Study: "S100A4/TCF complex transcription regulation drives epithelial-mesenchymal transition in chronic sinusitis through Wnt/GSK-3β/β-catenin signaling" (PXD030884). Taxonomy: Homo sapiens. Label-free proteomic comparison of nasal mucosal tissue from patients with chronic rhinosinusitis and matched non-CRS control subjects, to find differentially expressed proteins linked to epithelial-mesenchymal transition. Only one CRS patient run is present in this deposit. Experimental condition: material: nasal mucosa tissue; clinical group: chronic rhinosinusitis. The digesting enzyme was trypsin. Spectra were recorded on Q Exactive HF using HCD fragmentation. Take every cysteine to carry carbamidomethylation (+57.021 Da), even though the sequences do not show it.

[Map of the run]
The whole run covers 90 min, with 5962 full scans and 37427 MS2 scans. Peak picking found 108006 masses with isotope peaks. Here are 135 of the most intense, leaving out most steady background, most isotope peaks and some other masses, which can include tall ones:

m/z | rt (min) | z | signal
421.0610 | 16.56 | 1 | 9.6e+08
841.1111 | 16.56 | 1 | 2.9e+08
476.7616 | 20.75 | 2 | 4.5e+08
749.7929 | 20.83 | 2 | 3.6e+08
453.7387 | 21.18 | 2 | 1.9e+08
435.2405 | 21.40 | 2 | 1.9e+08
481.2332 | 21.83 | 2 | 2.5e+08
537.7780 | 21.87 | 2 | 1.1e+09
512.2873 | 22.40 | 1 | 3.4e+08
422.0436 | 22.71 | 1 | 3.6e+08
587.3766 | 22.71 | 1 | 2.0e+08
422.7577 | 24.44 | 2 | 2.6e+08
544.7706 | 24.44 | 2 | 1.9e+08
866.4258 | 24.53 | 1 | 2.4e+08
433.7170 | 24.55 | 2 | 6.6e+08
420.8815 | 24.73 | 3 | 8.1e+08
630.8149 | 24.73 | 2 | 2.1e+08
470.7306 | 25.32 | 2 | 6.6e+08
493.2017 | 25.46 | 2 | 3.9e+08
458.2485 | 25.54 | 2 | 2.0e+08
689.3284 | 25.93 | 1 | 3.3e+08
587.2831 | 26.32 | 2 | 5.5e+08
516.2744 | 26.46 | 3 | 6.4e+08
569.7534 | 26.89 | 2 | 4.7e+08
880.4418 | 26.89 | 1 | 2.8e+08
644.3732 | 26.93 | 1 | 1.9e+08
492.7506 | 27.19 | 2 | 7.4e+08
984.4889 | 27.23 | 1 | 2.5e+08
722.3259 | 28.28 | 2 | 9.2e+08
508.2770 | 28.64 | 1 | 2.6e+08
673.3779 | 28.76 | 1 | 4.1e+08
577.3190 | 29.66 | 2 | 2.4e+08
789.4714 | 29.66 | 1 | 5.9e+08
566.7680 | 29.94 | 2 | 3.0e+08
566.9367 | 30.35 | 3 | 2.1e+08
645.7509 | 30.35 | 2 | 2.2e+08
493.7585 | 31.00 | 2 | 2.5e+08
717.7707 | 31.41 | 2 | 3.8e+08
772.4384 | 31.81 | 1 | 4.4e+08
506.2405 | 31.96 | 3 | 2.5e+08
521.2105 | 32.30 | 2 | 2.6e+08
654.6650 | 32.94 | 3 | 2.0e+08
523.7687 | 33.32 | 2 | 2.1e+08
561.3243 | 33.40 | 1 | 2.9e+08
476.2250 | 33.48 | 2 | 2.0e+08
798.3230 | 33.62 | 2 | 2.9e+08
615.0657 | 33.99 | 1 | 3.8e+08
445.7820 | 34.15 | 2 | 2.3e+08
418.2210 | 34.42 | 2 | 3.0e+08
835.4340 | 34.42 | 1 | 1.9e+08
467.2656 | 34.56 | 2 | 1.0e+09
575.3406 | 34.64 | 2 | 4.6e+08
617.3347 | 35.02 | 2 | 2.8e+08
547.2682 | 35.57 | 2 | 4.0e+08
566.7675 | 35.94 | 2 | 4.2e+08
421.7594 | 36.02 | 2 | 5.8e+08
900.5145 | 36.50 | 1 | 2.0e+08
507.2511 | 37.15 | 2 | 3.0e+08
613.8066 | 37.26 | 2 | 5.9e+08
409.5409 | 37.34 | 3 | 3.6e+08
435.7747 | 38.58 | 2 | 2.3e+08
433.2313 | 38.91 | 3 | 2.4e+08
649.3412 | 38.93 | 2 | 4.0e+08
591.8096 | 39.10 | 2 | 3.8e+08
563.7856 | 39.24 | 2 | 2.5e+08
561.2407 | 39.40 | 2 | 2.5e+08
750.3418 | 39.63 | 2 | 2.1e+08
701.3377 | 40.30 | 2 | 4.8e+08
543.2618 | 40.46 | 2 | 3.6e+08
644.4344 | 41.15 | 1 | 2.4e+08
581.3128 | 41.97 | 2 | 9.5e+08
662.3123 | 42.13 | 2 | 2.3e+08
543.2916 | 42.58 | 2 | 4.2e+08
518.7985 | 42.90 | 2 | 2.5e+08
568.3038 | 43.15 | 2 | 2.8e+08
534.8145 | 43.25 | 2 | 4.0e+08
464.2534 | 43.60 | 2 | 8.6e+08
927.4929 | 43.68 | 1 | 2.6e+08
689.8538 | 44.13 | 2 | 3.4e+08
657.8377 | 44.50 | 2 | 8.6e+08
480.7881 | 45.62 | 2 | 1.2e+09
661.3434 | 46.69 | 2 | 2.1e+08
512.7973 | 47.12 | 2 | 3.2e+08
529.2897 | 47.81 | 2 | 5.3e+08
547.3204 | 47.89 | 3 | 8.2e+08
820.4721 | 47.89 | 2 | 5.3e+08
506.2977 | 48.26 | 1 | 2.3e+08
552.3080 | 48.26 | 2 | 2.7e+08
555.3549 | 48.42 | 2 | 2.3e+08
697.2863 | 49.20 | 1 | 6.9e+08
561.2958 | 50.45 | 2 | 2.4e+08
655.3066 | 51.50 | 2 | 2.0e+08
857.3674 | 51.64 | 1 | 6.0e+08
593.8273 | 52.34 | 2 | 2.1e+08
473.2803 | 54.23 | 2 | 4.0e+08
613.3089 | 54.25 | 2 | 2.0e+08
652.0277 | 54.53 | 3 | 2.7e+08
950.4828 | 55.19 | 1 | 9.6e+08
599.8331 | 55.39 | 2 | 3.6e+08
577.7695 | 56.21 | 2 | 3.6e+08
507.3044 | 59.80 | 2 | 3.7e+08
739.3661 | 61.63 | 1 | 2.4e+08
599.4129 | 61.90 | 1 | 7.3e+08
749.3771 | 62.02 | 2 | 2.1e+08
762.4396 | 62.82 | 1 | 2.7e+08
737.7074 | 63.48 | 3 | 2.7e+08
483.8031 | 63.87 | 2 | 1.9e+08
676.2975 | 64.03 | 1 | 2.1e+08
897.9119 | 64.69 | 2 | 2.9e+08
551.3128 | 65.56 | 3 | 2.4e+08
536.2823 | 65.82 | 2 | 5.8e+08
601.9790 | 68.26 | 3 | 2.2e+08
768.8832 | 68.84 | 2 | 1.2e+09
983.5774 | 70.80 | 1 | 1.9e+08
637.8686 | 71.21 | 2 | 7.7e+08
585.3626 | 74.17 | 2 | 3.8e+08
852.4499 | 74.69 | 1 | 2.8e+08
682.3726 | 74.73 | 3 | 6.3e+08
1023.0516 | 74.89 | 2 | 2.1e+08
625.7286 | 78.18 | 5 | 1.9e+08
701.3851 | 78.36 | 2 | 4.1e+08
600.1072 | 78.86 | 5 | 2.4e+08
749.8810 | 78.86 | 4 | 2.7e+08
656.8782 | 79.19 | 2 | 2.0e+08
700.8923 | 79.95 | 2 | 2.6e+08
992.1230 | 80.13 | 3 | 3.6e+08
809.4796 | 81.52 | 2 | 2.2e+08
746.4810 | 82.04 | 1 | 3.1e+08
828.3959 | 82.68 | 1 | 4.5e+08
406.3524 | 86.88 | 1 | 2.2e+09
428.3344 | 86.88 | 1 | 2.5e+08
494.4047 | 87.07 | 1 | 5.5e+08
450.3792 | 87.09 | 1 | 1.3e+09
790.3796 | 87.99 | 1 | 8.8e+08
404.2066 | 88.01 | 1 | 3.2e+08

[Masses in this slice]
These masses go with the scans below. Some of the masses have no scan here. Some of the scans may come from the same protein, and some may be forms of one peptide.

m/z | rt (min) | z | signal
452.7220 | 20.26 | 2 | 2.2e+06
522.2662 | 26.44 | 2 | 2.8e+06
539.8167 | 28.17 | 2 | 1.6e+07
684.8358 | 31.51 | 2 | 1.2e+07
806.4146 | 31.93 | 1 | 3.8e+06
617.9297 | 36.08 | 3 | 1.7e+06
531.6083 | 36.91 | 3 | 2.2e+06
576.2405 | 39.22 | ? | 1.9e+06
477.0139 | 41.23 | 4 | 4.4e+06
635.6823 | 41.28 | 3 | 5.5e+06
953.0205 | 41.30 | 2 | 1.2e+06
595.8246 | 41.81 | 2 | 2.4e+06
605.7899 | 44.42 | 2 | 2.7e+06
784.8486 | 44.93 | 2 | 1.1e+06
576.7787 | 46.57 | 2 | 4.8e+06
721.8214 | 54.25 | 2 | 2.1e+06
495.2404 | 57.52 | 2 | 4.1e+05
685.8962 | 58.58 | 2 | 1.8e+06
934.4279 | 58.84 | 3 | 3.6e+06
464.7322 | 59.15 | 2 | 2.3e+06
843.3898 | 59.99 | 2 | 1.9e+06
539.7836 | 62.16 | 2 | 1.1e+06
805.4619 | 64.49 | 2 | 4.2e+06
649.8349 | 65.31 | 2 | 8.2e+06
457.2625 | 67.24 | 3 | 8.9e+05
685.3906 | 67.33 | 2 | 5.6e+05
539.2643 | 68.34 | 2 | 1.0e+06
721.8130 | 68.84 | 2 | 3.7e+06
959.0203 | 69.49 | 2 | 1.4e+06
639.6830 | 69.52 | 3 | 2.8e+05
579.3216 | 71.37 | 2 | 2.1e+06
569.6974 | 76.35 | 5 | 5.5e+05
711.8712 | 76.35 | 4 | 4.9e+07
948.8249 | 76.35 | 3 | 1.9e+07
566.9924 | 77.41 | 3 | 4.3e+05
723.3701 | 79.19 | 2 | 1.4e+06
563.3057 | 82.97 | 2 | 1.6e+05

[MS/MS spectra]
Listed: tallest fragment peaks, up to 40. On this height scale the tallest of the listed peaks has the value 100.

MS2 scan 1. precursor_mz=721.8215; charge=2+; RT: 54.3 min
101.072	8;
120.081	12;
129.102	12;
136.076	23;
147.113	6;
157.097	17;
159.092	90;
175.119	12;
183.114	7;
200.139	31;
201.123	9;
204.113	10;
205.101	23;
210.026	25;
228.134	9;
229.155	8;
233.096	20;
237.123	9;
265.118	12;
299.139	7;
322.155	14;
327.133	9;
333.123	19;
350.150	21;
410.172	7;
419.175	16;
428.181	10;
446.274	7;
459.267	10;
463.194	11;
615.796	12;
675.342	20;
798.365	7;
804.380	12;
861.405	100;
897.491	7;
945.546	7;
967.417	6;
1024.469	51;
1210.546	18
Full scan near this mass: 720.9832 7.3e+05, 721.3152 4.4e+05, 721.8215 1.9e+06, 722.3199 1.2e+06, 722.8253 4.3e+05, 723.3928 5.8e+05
Labelled peaks:
175.119: y1
459.267: y4
675.342: y6
804.380: y7
861.405: y8
1210.546: y10
233.096: b2
205.101: a2
322.155: internal W(+15.99)F-CO
350.150: internal W(+15.99)F
120.081: imm. F
159.092: imm. W
Proposed sequence: TMW(+15.99)FGESEANVR [80%]
Source protein: Transitional endoplasmic reticulum ATPase (VCP, P55072), if the peptide is right

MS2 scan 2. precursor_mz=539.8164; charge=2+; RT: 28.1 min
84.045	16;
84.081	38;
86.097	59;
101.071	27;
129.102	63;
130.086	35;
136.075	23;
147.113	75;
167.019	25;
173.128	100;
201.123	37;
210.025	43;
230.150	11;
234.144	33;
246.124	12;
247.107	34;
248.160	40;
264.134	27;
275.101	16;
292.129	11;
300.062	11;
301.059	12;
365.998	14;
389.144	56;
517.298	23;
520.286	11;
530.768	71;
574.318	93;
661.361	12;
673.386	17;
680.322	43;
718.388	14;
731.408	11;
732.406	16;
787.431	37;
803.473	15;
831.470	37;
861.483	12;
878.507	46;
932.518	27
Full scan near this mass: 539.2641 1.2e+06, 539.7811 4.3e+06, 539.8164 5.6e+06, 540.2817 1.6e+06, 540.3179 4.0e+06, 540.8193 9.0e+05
Labelled peaks:
147.113: y1
248.160: y2
878.507: y7
201.123: b2
520.286: b4
718.388: b6
831.470: b7
932.518: b8
129.102: y1-H2O
130.086: y1-NH3
230.150: y2-H2O
861.483: y7-NH3
173.128: a2
803.473: a7
84.081: imm. K-NH3
86.097: imm. L/I
136.075: imm. Y
Proposed sequence: TVYRPTLTK [99%]
Source protein: Isoform 3 of Periostin (POSTN, Q15063-3)

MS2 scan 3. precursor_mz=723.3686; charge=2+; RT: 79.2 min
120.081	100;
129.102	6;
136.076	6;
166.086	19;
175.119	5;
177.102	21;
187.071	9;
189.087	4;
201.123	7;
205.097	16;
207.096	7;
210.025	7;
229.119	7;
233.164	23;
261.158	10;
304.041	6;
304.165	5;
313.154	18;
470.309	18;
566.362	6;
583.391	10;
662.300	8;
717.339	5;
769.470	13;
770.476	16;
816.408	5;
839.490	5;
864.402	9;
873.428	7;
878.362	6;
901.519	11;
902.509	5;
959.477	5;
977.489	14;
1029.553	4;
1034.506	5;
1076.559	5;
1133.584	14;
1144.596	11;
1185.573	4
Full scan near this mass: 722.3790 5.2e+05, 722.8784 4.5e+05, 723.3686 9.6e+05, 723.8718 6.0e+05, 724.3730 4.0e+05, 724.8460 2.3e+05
Labelled peaks:
166.086: y1
313.154: y2
1185.573: y11
261.158: b2
864.402: b8
977.489: b9
1076.559: b10
1133.584: b11
959.477: b9-H2O
233.164: a2
177.102: internal GF-CO
187.071: internal DA
201.123: internal IS
205.097: internal GF
304.165: internal VGF
120.081: imm. F
Proposed sequence: FISDKDASIVGFF [99%]
Source protein: Protein disulfide-isomerase A3 (PDIA3, P30101)

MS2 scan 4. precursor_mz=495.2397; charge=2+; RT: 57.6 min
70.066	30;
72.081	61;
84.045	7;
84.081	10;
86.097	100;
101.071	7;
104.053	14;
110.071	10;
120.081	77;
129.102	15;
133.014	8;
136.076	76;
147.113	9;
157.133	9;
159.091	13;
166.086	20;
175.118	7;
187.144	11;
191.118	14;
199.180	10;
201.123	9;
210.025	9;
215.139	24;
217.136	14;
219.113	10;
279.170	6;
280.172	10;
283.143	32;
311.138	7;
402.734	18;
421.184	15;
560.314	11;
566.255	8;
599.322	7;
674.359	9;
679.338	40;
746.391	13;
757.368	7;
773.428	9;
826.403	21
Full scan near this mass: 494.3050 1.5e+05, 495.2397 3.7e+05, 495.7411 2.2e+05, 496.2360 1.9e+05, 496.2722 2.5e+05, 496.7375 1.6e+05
Labelled peaks:
166.086: y1
566.255: y4
679.338: y5
826.403: y6
311.138: b2
283.143: a2
84.045: imm. E-H2O
86.097: imm. L/I
120.081: imm. F
136.076: imm. Y
Proposed sequence: YFIRDEF [95%]
Source protein: Guanine nucleotide-binding protein G(s) subunit alpha isoforms short (GNAS, P63092)

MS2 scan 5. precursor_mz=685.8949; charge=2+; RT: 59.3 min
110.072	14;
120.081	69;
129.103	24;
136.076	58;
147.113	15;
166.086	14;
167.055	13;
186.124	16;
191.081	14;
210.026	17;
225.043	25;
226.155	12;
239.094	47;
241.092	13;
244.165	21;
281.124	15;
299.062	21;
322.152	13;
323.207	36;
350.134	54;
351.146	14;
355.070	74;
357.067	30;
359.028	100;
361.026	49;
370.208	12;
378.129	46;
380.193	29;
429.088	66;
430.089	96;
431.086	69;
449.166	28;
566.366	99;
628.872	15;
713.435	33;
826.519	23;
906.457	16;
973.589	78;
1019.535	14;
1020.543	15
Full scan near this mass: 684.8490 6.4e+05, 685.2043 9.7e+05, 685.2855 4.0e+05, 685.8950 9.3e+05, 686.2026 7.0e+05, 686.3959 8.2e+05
Labelled peaks:
147.113: y1
244.165: y2
566.366: y5
713.435: y6
826.519: y7
973.589: y8
628.872: y11++
129.103: y1-H2O
226.155: y2-H2O
281.124: b4-H2O
380.193: b5-H2O
323.207: internal PPK
120.081: imm. F
Proposed sequence: GGPSVFLFPPKPK [70%]; else GGPSVFIFPPKPK [30%]
Source protein: Immunoglobulin gamma-1 heavy chain (P0DOX5) (or a close relative)

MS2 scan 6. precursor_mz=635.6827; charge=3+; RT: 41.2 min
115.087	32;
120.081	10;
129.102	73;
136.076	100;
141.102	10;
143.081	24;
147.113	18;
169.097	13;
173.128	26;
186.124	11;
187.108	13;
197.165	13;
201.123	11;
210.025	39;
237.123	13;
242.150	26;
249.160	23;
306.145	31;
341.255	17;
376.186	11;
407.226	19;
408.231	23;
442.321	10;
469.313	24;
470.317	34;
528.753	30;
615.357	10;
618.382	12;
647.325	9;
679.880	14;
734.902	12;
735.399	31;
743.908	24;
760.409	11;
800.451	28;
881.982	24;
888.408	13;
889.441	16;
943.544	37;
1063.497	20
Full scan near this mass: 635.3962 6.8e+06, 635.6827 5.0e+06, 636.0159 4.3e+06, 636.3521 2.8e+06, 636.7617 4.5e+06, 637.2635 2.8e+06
Labelled peaks:
147.113: y1
618.382: y5
943.544: y8
615.357: y11++
679.880: y12++
743.908: y13++
800.451: y14++
881.982: y15++
143.081: b2
306.145: b3
129.102: y1-H2O
734.902: y13-H2O++
735.399: y13-NH3++
115.087: a2
186.124: internal GK
242.150: internal LQ
136.076: imm. Y
Proposed sequence: AAYLQETGKPLDETLKK [99%]
Source protein: Annexin A1 (ANXA1, P04083)

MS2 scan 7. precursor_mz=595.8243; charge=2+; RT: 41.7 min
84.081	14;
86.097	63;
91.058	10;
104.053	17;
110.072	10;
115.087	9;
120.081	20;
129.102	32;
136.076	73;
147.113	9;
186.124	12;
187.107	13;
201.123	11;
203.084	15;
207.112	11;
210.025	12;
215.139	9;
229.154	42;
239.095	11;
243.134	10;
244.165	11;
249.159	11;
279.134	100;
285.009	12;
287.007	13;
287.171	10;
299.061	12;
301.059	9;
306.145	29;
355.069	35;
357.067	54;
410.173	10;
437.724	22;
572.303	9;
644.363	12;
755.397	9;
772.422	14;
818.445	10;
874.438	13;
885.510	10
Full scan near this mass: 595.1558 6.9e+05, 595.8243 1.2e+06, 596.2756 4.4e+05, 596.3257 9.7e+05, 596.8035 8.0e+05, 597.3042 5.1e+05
Labelled peaks:
229.154: y2
644.363: y6
772.422: y7
885.510: y8
306.145: b3
249.159: y5-H2O++
755.397: y7-NH3
115.087: a2
287.171: internal TGK
84.081: imm. K-NH3
86.097: imm. L/I
136.076: imm. Y
Proposed sequence: AAYLQETGKPL [80%]
Source protein: Annexin A1 (ANXA1, P04083), if the peptide is right

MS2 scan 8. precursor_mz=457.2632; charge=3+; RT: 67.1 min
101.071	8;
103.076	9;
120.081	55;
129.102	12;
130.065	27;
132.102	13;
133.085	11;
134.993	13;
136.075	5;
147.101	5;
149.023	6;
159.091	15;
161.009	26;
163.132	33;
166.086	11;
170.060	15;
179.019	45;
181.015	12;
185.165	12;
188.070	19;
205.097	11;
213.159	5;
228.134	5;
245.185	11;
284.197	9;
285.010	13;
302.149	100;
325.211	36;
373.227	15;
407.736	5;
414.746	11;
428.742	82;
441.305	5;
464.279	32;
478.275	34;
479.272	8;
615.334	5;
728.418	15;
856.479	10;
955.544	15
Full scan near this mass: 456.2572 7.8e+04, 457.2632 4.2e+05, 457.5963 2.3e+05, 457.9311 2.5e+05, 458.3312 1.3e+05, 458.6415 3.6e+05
Labelled peaks:
205.097: y1
302.149: y2
284.197: b3
728.418: b7
856.479: b8
428.742: b8++
955.544: b9
478.275: b9++
101.071: imm. Q
159.091: imm. W
Proposed sequence: IGLIHGHQVIPW [99%]
Source protein: Vacuolar protein sorting-associated protein 29 (VPS29, Q9UBQ0)

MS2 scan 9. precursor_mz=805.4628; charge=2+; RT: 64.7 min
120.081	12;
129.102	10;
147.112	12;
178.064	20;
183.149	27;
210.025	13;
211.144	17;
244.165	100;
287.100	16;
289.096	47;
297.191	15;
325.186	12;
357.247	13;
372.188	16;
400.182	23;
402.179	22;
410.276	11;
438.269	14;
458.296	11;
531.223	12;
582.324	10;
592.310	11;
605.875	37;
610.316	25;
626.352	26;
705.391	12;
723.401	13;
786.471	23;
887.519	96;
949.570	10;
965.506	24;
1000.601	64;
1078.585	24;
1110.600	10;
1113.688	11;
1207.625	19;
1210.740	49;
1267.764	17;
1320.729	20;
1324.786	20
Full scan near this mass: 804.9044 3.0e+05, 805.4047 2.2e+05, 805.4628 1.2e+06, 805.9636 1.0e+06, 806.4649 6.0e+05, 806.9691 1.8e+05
Labelled peaks:
147.112: y1
244.165: y2
357.247: y3
458.296: y4
786.471: y7
887.519: y8
1000.601: y9
1113.688: y10
1210.740: y11
605.875: y11++
1267.764: y12
1324.786: y13
400.182: b5
610.316: b7
723.401: b8
129.102: y1-H2O
592.310: b7-H2O
705.391: b8-H2O
372.188: a5
582.324: a7
183.149: internal PI-CO
211.144: internal PI
325.186: internal LGGP
Proposed sequence: GDLGGPIITTQVTIPK [99%]
Source protein: Heterogeneous nuclear ribonucleoprotein K (HNRNPK, P61978)

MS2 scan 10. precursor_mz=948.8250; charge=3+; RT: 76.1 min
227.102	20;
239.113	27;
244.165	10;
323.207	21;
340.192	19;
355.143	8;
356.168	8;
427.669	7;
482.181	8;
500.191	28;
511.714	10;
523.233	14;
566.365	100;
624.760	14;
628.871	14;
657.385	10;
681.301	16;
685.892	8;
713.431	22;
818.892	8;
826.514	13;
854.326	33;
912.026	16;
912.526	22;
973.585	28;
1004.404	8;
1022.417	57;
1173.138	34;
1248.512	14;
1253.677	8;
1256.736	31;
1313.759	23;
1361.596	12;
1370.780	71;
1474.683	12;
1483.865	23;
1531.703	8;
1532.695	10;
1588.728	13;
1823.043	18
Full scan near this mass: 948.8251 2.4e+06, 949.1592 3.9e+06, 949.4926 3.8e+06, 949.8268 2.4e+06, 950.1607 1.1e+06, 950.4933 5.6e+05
Labelled peaks:
244.165: y2
566.365: y5
713.431: y6
826.514: y7
973.585: y8
1256.736: y11
628.871: y11++
1313.759: y12
657.385: y12++
1370.780: y13
685.892: y13++
1483.865: y14
1823.043: y17
912.026: y17++
1173.138: y22++
239.113: b2
500.191: b4
854.326: b7
427.669: b7++
1022.417: b9
511.714: b9++
1248.512: b11
624.760: b11++
1361.596: b12
681.301: b12++
1474.683: b13
1531.703: b14
1588.728: b15
482.181: b4-H2O
1004.404: b9-H2O
227.102: internal PE
323.207: internal PPK
355.143: internal CPP
523.233: internal PPCPA
912.526: y17++ M+1
1532.695: b14 M+1
Proposed sequence: THTCPPCPAPELLGGPSVFLFPPKPK [99%]
Source protein: Immunoglobulin gamma-1 heavy chain (P0DOX5) (or a close relative)

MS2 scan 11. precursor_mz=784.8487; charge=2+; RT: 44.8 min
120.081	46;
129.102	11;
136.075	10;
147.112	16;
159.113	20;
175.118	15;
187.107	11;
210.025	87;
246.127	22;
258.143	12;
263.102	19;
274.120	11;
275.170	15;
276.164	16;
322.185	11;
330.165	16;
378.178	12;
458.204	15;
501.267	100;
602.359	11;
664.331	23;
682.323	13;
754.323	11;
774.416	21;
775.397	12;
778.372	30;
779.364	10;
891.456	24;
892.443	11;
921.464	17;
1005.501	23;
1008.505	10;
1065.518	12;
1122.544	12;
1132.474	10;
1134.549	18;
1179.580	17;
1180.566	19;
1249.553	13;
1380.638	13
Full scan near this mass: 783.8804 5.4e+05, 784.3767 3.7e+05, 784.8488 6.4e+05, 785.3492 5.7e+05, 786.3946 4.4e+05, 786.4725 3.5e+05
Labelled peaks:
147.112: y1
275.170: y2
501.267: y4
664.331: y5
778.372: y6
891.456: y7
1005.501: y8
1134.549: y9
1249.553: y10
129.102: y1-H2O
258.143: y2-NH3
263.102: internal DF
120.081: imm. F
136.075: imm. Y
Proposed sequence: GDFDENLNYPEQK [99%]
Source protein: Vacuolar protein sorting-associated protein 29 (VPS29, Q9UBQ0)

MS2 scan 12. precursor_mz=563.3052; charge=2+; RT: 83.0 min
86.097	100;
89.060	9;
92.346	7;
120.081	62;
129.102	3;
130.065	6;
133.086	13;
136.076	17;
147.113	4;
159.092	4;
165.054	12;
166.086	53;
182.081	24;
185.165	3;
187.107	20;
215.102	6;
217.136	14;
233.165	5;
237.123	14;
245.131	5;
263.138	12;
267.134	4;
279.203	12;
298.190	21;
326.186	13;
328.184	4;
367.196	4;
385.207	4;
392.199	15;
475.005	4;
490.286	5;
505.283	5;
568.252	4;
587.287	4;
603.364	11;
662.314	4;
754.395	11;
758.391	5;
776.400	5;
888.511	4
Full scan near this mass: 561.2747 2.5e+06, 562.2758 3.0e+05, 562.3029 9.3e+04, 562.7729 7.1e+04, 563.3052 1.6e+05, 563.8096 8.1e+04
Labelled peaks:
166.086: y1
237.123: y2
245.131: b2
392.199: b3
505.283: b4
776.400: b7
758.391: b7-H2O
217.136: a2
385.207: internal IPSS
86.097: imm. L/I
120.081: imm. F
Proposed sequence: MIFIPSSIAF [99%]
Source protein: Estradiol 17-beta-dehydrogenase 11 (HSD17B11, Q8NBQ5)

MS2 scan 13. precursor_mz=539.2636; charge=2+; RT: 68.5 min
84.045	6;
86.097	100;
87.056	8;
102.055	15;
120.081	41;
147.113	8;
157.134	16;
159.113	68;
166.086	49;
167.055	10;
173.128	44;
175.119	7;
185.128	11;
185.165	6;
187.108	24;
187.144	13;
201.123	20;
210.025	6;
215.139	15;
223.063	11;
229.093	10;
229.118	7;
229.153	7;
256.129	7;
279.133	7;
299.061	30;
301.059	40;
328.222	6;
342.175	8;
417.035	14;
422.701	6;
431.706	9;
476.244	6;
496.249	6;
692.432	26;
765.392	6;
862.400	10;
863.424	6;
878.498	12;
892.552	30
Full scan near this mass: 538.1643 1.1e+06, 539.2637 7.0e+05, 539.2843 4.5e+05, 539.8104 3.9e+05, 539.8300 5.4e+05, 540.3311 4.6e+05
Labelled peaks:
166.086: y1
229.093: b2
342.175: b3
87.056: a1
84.045: imm. E-H2O
86.097: imm. L/I
102.055: imm. E
120.081: imm. F
Proposed sequence: NNLAGAEELF [25%]
Source protein: Clathrin heavy chain 1 (CLTC, Q00610), if the peptide is right

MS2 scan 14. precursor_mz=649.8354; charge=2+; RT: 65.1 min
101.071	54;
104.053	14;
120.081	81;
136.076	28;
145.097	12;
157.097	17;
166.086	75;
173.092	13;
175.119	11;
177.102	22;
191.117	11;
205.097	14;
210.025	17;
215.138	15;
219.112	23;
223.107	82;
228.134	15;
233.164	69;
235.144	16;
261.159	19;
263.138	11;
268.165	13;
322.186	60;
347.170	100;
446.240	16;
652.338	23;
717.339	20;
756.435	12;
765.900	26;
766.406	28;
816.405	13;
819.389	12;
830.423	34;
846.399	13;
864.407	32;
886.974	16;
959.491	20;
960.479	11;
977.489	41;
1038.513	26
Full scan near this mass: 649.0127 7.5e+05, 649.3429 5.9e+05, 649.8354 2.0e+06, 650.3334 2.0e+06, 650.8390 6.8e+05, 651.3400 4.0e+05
Relative to scan 3, this peptide measures about 147.07 Da lighter. Shared peaks include scan 3's b2, b8, b9 and y1. Moved by the same mass: scan 3's y11 to 1038.513 (y10 here).
Labelled peaks:
166.086: y1
223.107: y2
1038.513: y10
261.159: b2
864.407: b8
977.489: b9
205.097: y2-H2O
846.399: b8-H2O
233.164: a2
157.097: internal VG
120.081: imm. F
Proposed sequence: FISDKDASIVGF [90%]
Source protein: Protein disulfide-isomerase A3 (PDIA3, P30101)

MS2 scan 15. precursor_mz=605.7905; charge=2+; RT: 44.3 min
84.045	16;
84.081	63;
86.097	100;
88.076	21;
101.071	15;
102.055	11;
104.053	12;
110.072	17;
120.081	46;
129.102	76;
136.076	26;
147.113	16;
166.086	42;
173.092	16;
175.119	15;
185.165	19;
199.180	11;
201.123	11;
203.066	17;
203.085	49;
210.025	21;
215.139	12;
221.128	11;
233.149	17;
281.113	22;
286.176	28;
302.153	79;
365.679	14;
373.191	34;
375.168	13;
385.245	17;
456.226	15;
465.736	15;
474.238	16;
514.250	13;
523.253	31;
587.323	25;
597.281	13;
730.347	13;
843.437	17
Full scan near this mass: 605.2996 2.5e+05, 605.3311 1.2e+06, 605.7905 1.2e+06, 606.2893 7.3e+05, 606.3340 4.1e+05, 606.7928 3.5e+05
Labelled peaks:
166.086: y1
281.113: y2
730.347: b6
365.679: b6++
843.437: b7
465.736: b8++
523.253: b9++
514.250: b9-H2O++
597.281: prec-NH3++
84.045: imm. E-H2O
84.081: imm. K-NH3
86.097: imm. L/I
102.055: imm. E
110.072: imm. H
120.081: imm. F
Proposed sequence: KTFSHELSDF [65%]
Source protein: Protein disulfide-isomerase A3 (PDIA3, P30101), if the peptide is right

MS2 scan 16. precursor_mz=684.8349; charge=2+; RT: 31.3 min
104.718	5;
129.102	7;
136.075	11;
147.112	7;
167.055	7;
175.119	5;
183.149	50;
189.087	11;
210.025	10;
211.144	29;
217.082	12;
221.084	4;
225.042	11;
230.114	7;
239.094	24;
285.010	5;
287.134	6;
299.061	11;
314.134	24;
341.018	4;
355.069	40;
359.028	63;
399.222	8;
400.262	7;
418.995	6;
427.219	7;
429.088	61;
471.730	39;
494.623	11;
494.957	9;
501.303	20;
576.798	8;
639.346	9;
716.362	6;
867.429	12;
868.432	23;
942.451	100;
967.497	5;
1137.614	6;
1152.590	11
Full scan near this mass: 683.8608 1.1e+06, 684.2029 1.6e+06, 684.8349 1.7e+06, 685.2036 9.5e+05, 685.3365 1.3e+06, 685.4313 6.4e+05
Labelled peaks:
147.112: y1
716.362: y7
942.451: y9
471.730: y9++
1152.590: y11
576.798: y11++
217.082: b2
314.134: b3
427.219: b4
129.102: y1-H2O
189.087: a2
399.222: a4
Proposed sequence: SEPIPESNDGPVK [99%]
Source protein: Protein disulfide-isomerase A3 (PDIA3, P30101)

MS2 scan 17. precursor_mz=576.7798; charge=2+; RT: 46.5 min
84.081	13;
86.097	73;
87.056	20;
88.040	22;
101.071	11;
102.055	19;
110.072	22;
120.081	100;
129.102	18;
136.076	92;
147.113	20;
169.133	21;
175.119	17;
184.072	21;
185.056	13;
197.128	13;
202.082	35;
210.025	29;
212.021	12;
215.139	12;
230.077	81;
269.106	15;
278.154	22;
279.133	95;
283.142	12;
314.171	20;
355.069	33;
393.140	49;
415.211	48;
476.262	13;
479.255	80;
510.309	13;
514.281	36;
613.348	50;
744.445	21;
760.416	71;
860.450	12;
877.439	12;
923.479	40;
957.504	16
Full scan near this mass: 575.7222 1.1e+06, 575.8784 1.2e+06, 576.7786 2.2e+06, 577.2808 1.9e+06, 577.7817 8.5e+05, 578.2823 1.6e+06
Labelled peaks:
147.113: y1
278.154: y2
415.211: y3
514.281: y4
613.348: y5
760.416: y6
923.479: y7
230.077: b2
393.140: b3
129.102: y1-H2O
87.056: a1
202.082: a2
269.106: internal HM
84.081: imm. K-NH3
88.040: imm. D
110.072: imm. H
120.081: imm. F
136.076: imm. Y
Proposed sequence: NDYFVVHMK [99%]
Source protein: Protein S100-A10 (S100A10, P60903)

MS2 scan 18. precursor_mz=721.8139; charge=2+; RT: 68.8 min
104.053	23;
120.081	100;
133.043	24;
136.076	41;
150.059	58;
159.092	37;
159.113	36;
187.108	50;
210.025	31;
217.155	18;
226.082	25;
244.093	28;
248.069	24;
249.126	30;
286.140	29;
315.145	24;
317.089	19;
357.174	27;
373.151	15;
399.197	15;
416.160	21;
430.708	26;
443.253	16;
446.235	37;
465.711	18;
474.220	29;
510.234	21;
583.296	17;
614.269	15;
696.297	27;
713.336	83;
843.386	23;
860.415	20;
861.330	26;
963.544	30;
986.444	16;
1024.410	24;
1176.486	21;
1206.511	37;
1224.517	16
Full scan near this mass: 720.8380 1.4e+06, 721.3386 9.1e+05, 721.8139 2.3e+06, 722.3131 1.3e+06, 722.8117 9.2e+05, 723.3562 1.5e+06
Labelled peaks:
150.059: y1
249.126: y2
315.145: b2
614.269: b5
713.336: b6
843.386: b7-NH3
1176.486: b10-H2O
399.197: internal QGNV
104.053: imm. M
120.081: imm. F
133.043: imm. C(cam)
159.092: imm. W
Proposed sequence: WQQGNVFSCSVM [99%]
Source protein: Immunoglobulin gamma-1 heavy chain (P0DOX5) (or a close relative)

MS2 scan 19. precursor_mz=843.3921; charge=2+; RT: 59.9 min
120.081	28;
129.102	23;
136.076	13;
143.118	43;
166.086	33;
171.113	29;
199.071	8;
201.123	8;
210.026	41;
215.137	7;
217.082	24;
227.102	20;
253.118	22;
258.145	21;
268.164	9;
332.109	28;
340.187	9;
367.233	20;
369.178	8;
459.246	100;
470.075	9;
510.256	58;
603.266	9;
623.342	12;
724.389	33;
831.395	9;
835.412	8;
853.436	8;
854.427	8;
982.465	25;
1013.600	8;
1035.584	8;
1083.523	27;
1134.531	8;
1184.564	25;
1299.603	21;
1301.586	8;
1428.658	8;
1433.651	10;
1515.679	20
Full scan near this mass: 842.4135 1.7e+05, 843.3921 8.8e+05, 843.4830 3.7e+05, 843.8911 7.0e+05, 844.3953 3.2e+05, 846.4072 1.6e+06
Labelled peaks:
166.086: y1
253.118: y2
510.256: y4
623.342: y5
724.389: y6
853.436: y7
982.465: y8
1083.523: y9
1184.564: y10
1299.603: y11
1428.658: y12
1515.679: y13
171.113: b2
258.145: b3
603.266: b6
1433.651: b13
835.412: y7-H2O
369.178: b4-H2O
143.118: a2
199.071: internal SE-H2O
201.123: internal LS
215.137: internal TL
217.082: internal SE
332.109: internal SED
120.081: imm. F
Proposed sequence: GLSEDTTEETLKESF [99%]
Source protein: Nucleolin (NCL, P19338)

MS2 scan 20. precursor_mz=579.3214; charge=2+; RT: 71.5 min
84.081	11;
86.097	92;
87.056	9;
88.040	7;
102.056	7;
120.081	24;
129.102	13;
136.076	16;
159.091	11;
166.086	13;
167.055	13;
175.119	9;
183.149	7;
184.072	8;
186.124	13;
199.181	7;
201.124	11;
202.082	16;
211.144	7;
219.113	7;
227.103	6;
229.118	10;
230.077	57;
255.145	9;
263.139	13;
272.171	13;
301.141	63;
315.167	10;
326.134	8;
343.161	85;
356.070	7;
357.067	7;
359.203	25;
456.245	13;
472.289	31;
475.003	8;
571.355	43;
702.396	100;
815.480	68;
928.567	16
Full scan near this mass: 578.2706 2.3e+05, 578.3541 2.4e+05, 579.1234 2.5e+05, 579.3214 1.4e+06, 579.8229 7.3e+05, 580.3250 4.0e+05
Labelled peaks:
175.119: y1
272.171: y2
359.203: y3
472.289: y4
571.355: y5
702.396: y6
815.480: y7
928.567: y8
230.077: b2
343.161: b3
456.245: b4
255.145: y2-NH3
326.134: b3-NH3
87.056: a1
202.082: a2
315.167: a3
201.124: internal LS
229.118: internal DL
86.097: imm. L/I
88.040: imm. D
Proposed sequence: NDLLMVLSPR [99%]
Source protein: Clathrin heavy chain 1 (CLTC, Q00610)

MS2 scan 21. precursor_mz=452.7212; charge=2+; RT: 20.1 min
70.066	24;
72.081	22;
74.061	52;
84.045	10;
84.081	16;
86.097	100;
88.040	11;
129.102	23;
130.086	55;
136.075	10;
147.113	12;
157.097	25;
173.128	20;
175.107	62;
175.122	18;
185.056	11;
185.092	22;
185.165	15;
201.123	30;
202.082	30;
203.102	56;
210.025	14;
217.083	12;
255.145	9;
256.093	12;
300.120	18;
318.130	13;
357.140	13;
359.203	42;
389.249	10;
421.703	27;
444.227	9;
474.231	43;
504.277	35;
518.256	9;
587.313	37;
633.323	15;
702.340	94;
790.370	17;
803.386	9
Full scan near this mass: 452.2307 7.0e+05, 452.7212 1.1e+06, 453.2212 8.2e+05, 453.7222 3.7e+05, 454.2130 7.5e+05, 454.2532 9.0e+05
Labelled peaks:
518.256: y4
702.340: y6
803.386: y7
203.102: b2
185.092: b2-H2O
74.061: a1
175.107: a2
300.120: internal PSD
70.066: imm. P
72.081: imm. V
84.045: imm. E-H2O
88.040: imm. D
Proposed sequence: TTPSDVER [98%]
Source protein: StAR-related lipid transfer protein 13 (STARD13, Q9Y3M8)

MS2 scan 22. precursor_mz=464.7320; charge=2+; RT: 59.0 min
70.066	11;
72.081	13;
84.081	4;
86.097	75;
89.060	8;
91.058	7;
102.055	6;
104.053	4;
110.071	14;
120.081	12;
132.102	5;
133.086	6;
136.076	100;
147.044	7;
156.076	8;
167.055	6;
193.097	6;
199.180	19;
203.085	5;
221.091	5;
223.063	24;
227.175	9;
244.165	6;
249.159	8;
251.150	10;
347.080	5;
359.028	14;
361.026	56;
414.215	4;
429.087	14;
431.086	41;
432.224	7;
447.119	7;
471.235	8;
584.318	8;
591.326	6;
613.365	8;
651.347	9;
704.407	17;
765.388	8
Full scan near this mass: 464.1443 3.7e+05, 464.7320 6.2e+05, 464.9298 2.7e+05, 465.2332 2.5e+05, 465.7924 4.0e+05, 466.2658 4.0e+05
Labelled peaks: no assignments
Proposed sequence: no peptide assigned

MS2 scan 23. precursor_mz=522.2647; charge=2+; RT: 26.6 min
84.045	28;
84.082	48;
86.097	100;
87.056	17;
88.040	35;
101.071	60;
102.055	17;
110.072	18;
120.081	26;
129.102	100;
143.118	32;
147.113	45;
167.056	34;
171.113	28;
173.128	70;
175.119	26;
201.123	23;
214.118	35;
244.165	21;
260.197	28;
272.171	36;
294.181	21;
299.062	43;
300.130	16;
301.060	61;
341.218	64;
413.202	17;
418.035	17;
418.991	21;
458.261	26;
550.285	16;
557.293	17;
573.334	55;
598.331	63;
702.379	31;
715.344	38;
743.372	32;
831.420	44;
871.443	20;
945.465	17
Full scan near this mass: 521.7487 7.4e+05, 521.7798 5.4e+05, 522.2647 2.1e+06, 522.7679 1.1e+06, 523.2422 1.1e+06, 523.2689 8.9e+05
Labelled peaks:
147.113: y1
458.261: y4
715.344: y6
201.123: b2
129.102: y1-H2O
413.202: y7-H2O++
173.128: a2
84.045: imm. Q-NH3
84.082: imm. K-NH3
86.097: imm. L/I
88.040: imm. D
101.071: imm. Q
Proposed sequence: SIQPCPDVK [70%]
Source protein: Transitional endoplasmic reticulum ATPase (VCP, P55072), if the peptide is right

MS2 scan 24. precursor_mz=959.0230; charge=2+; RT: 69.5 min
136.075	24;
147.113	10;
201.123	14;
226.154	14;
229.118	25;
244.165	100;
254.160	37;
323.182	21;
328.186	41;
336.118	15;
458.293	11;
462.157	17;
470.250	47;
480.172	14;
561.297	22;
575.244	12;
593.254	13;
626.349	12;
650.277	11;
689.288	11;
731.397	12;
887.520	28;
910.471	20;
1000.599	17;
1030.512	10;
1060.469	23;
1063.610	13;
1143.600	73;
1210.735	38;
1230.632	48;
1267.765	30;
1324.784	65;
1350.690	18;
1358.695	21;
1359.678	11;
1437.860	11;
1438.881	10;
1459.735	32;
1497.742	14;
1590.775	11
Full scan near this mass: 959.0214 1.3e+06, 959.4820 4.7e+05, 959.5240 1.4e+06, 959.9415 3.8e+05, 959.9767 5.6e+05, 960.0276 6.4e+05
Relative to scan 9, this peptide measures about 307.12 Da heavier. The peaks in common include that scan's y1, y2, y4, y8, y9, y11, y12 and y13. Shifted by that mass: that scan's b8 to 1030.512 (b11 here).
Labelled peaks:
147.113: y1
244.165: y2
458.293: y4
887.520: y8
1000.599: y9
1210.735: y11
1267.765: y12
1324.784: y13
1437.860: y14
480.172: b5
593.254: b6
650.277: b7
1030.512: b11
1459.735: b15
226.154: y2-H2O
462.157: b5-H2O
575.244: b6-H2O
689.288: b8-H2O
201.123: internal VT
229.118: internal DL
336.118: internal YGD
136.075: imm. Y
Proposed sequence: GSYGDLGGPIITTQVTIPK [99%]
Source protein: Heterogeneous nuclear ribonucleoprotein K (HNRNPK, P61978)

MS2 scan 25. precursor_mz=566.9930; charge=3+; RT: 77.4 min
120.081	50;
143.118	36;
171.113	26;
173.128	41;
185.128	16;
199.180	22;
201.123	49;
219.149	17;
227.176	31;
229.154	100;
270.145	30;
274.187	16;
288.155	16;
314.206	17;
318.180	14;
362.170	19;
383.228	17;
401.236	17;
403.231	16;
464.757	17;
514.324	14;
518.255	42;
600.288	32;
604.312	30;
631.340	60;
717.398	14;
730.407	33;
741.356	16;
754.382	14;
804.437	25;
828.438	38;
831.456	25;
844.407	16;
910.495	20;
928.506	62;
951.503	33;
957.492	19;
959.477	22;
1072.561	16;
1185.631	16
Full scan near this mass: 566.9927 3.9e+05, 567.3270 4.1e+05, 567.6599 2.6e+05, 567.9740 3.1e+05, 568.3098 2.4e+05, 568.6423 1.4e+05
Labelled peaks:
229.154: y2
828.438: y7
959.477: y8
1072.561: y9
1185.631: y10
201.123: b2
288.155: b3
401.236: b4
514.324: b5
270.145: b3-H2O
383.228: b4-H2O
173.128: a2
314.206: internal SLI
600.288: internal PHHVE
Proposed sequence: LSSLIILMPHHVEPL [99%]
Source protein: Serpin H1 (SERPINH1, P50454)

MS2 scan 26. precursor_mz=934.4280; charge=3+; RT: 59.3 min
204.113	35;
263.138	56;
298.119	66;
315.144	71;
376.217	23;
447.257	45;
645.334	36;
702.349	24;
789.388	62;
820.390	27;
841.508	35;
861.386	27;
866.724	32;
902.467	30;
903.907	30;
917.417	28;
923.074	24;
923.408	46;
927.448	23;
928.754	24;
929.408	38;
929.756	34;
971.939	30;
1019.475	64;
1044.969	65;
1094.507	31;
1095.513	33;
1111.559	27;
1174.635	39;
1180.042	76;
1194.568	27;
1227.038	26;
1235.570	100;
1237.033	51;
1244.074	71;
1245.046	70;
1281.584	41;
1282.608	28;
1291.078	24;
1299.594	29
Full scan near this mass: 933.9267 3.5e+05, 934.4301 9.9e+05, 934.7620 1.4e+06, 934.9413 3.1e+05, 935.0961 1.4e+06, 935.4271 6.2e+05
Labelled peaks:
376.217: y3
927.448: y7
1111.559: y9
1044.969: y17++
1094.507: y18++
1180.042: y20++
1244.074: y21++
315.144: b2
1235.570: y21-NH3++
1299.594: y22-NH3++
298.119: b2-NH3
928.754: prec-NH3+++
Proposed sequence: WQQGNVFSCSVMHEALHNHYTQK [90%]
Source protein: Immunoglobulin gamma-1 heavy chain (P0DOX5) (or a close relative)

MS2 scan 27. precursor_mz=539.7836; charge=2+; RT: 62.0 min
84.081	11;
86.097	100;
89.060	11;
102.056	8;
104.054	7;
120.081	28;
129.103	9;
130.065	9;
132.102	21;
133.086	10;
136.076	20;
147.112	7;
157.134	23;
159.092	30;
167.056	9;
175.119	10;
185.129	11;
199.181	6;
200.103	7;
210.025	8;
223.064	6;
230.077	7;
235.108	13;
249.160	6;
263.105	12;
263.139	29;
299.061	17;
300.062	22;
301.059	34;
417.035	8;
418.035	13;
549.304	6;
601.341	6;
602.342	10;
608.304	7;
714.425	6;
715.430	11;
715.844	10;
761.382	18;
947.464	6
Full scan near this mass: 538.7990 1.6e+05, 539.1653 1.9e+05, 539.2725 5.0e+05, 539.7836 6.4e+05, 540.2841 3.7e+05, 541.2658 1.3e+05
Labelled peaks:
132.102: y1
549.304: b5
761.382: b7
947.464: b8
84.081: imm. K-NH3
86.097: imm. L/I
136.076: imm. Y
159.092: imm. W
Proposed sequence: KVGYTPDWI [50%]
Source protein: Clathrin heavy chain 1 (CLTC, Q00610) (or a close relative), if the peptide is right

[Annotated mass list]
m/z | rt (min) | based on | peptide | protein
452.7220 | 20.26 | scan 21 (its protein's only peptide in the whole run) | TTPSDVER | STARD13 (rests on one peptide)
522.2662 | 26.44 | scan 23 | SIQPCPDVK (uncertain) | VCP, if the peptide is right
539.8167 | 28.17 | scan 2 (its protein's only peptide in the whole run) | TVYRPTLTK | POSTN (rests on one peptide)
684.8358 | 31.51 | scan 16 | SEPIPESNDGPVK | PDIA3
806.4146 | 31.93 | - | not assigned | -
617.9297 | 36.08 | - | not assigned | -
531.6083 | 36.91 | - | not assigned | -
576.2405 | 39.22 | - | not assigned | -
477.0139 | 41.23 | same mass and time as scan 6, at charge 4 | AAYLQETGKPLDETLKK | ANXA1
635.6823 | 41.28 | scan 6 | AAYLQETGKPLDETLKK | ANXA1
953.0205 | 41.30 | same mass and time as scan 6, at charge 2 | AAYLQETGKPLDETLKK | ANXA1
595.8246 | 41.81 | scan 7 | AAYLQETGKPL (uncertain) | ANXA1, if the peptide is right
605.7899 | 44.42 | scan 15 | KTFSHELSDF (uncertain) | PDIA3, if the peptide is right
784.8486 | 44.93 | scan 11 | GDFDENLNYPEQK | VPS29
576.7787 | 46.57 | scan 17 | NDYFVVHMK | S100A10
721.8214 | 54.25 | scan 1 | TMW(+15.99)FGESEANVR (uncertain) | VCP, if the peptide is right
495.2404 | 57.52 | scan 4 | YFIRDEF | GNAS
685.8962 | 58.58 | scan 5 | GGPSVFLFPPKPK (I or L uncertain) | Immunoglobulin gamma-1 heavy chain (P0DOX5) (or a close relative)
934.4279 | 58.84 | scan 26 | WQQGNVFSCSVMHEALHNHYTQK | Immunoglobulin gamma-1 heavy chain (P0DOX5) (or a close relative)
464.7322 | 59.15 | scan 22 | not assigned | -
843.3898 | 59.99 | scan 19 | GLSEDTTEETLKESF | NCL
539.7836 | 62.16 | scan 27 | KVGYTPDWI (uncertain) | CLTC (or a close relative), if the peptide is right
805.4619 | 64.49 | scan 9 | GDLGGPIITTQVTIPK | HNRNPK
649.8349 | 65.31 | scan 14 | FISDKDASIVGF | PDIA3
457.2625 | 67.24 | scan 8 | IGLIHGHQVIPW | VPS29
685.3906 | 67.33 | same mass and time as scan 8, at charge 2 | IGLIHGHQVIPW | VPS29
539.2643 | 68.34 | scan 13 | NNLAGAEELF (only a guess) | CLTC, if the peptide is right
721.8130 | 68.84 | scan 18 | WQQGNVFSCSVM | Immunoglobulin gamma-1 heavy chain (P0DOX5) (or a close relative)
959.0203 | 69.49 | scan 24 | GSYGDLGGPIITTQVTIPK | HNRNPK
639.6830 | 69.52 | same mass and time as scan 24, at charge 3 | GSYGDLGGPIITTQVTIPK | HNRNPK
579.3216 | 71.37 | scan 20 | NDLLMVLSPR | CLTC
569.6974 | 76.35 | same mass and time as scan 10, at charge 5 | THTCPPCPAPELLGGPSVFLFPPKPK | Immunoglobulin gamma-1 heavy chain (P0DOX5) (or a close relative)
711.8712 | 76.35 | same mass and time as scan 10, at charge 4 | THTCPPCPAPELLGGPSVFLFPPKPK | Immunoglobulin gamma-1 heavy chain (P0DOX5) (or a close relative)
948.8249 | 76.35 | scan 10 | THTCPPCPAPELLGGPSVFLFPPKPK | Immunoglobulin gamma-1 heavy chain (P0DOX5) (or a close relative)
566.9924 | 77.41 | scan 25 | LSSLIILMPHHVEPL | SERPINH1
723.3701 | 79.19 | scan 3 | FISDKDASIVGFF | PDIA3
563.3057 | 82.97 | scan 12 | MIFIPSSIAF | HSD17B11

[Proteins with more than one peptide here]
- Scans 3, 14 and 16: 3 peptides of Protein disulfide-isomerase A3 (PDIA3, P30101). These scans cover residues 148-160 and 367-379 of its 505 residues. Scan 15 may belong here too.
- Scans 5, 10, 18 and 26: 4 peptides of Immunoglobulin gamma-1 heavy chain (P0DOX5). These scans cover residues 225-250 and 419-441 of its 449 residues. Each could also come from a close relative.
- Scans 8 and 11: 2 peptides of Vacuolar protein sorting-associated protein 29 (VPS29, Q9UBQ0). These scans cover residues 61-73 and 82-93 of its 182 residues.
- Scans 9 and 24: 2 peptides of Heterogeneous nuclear ribonucleoprotein K (HNRNPK, P61978). These scans cover residues 378-396 of its 463 residues.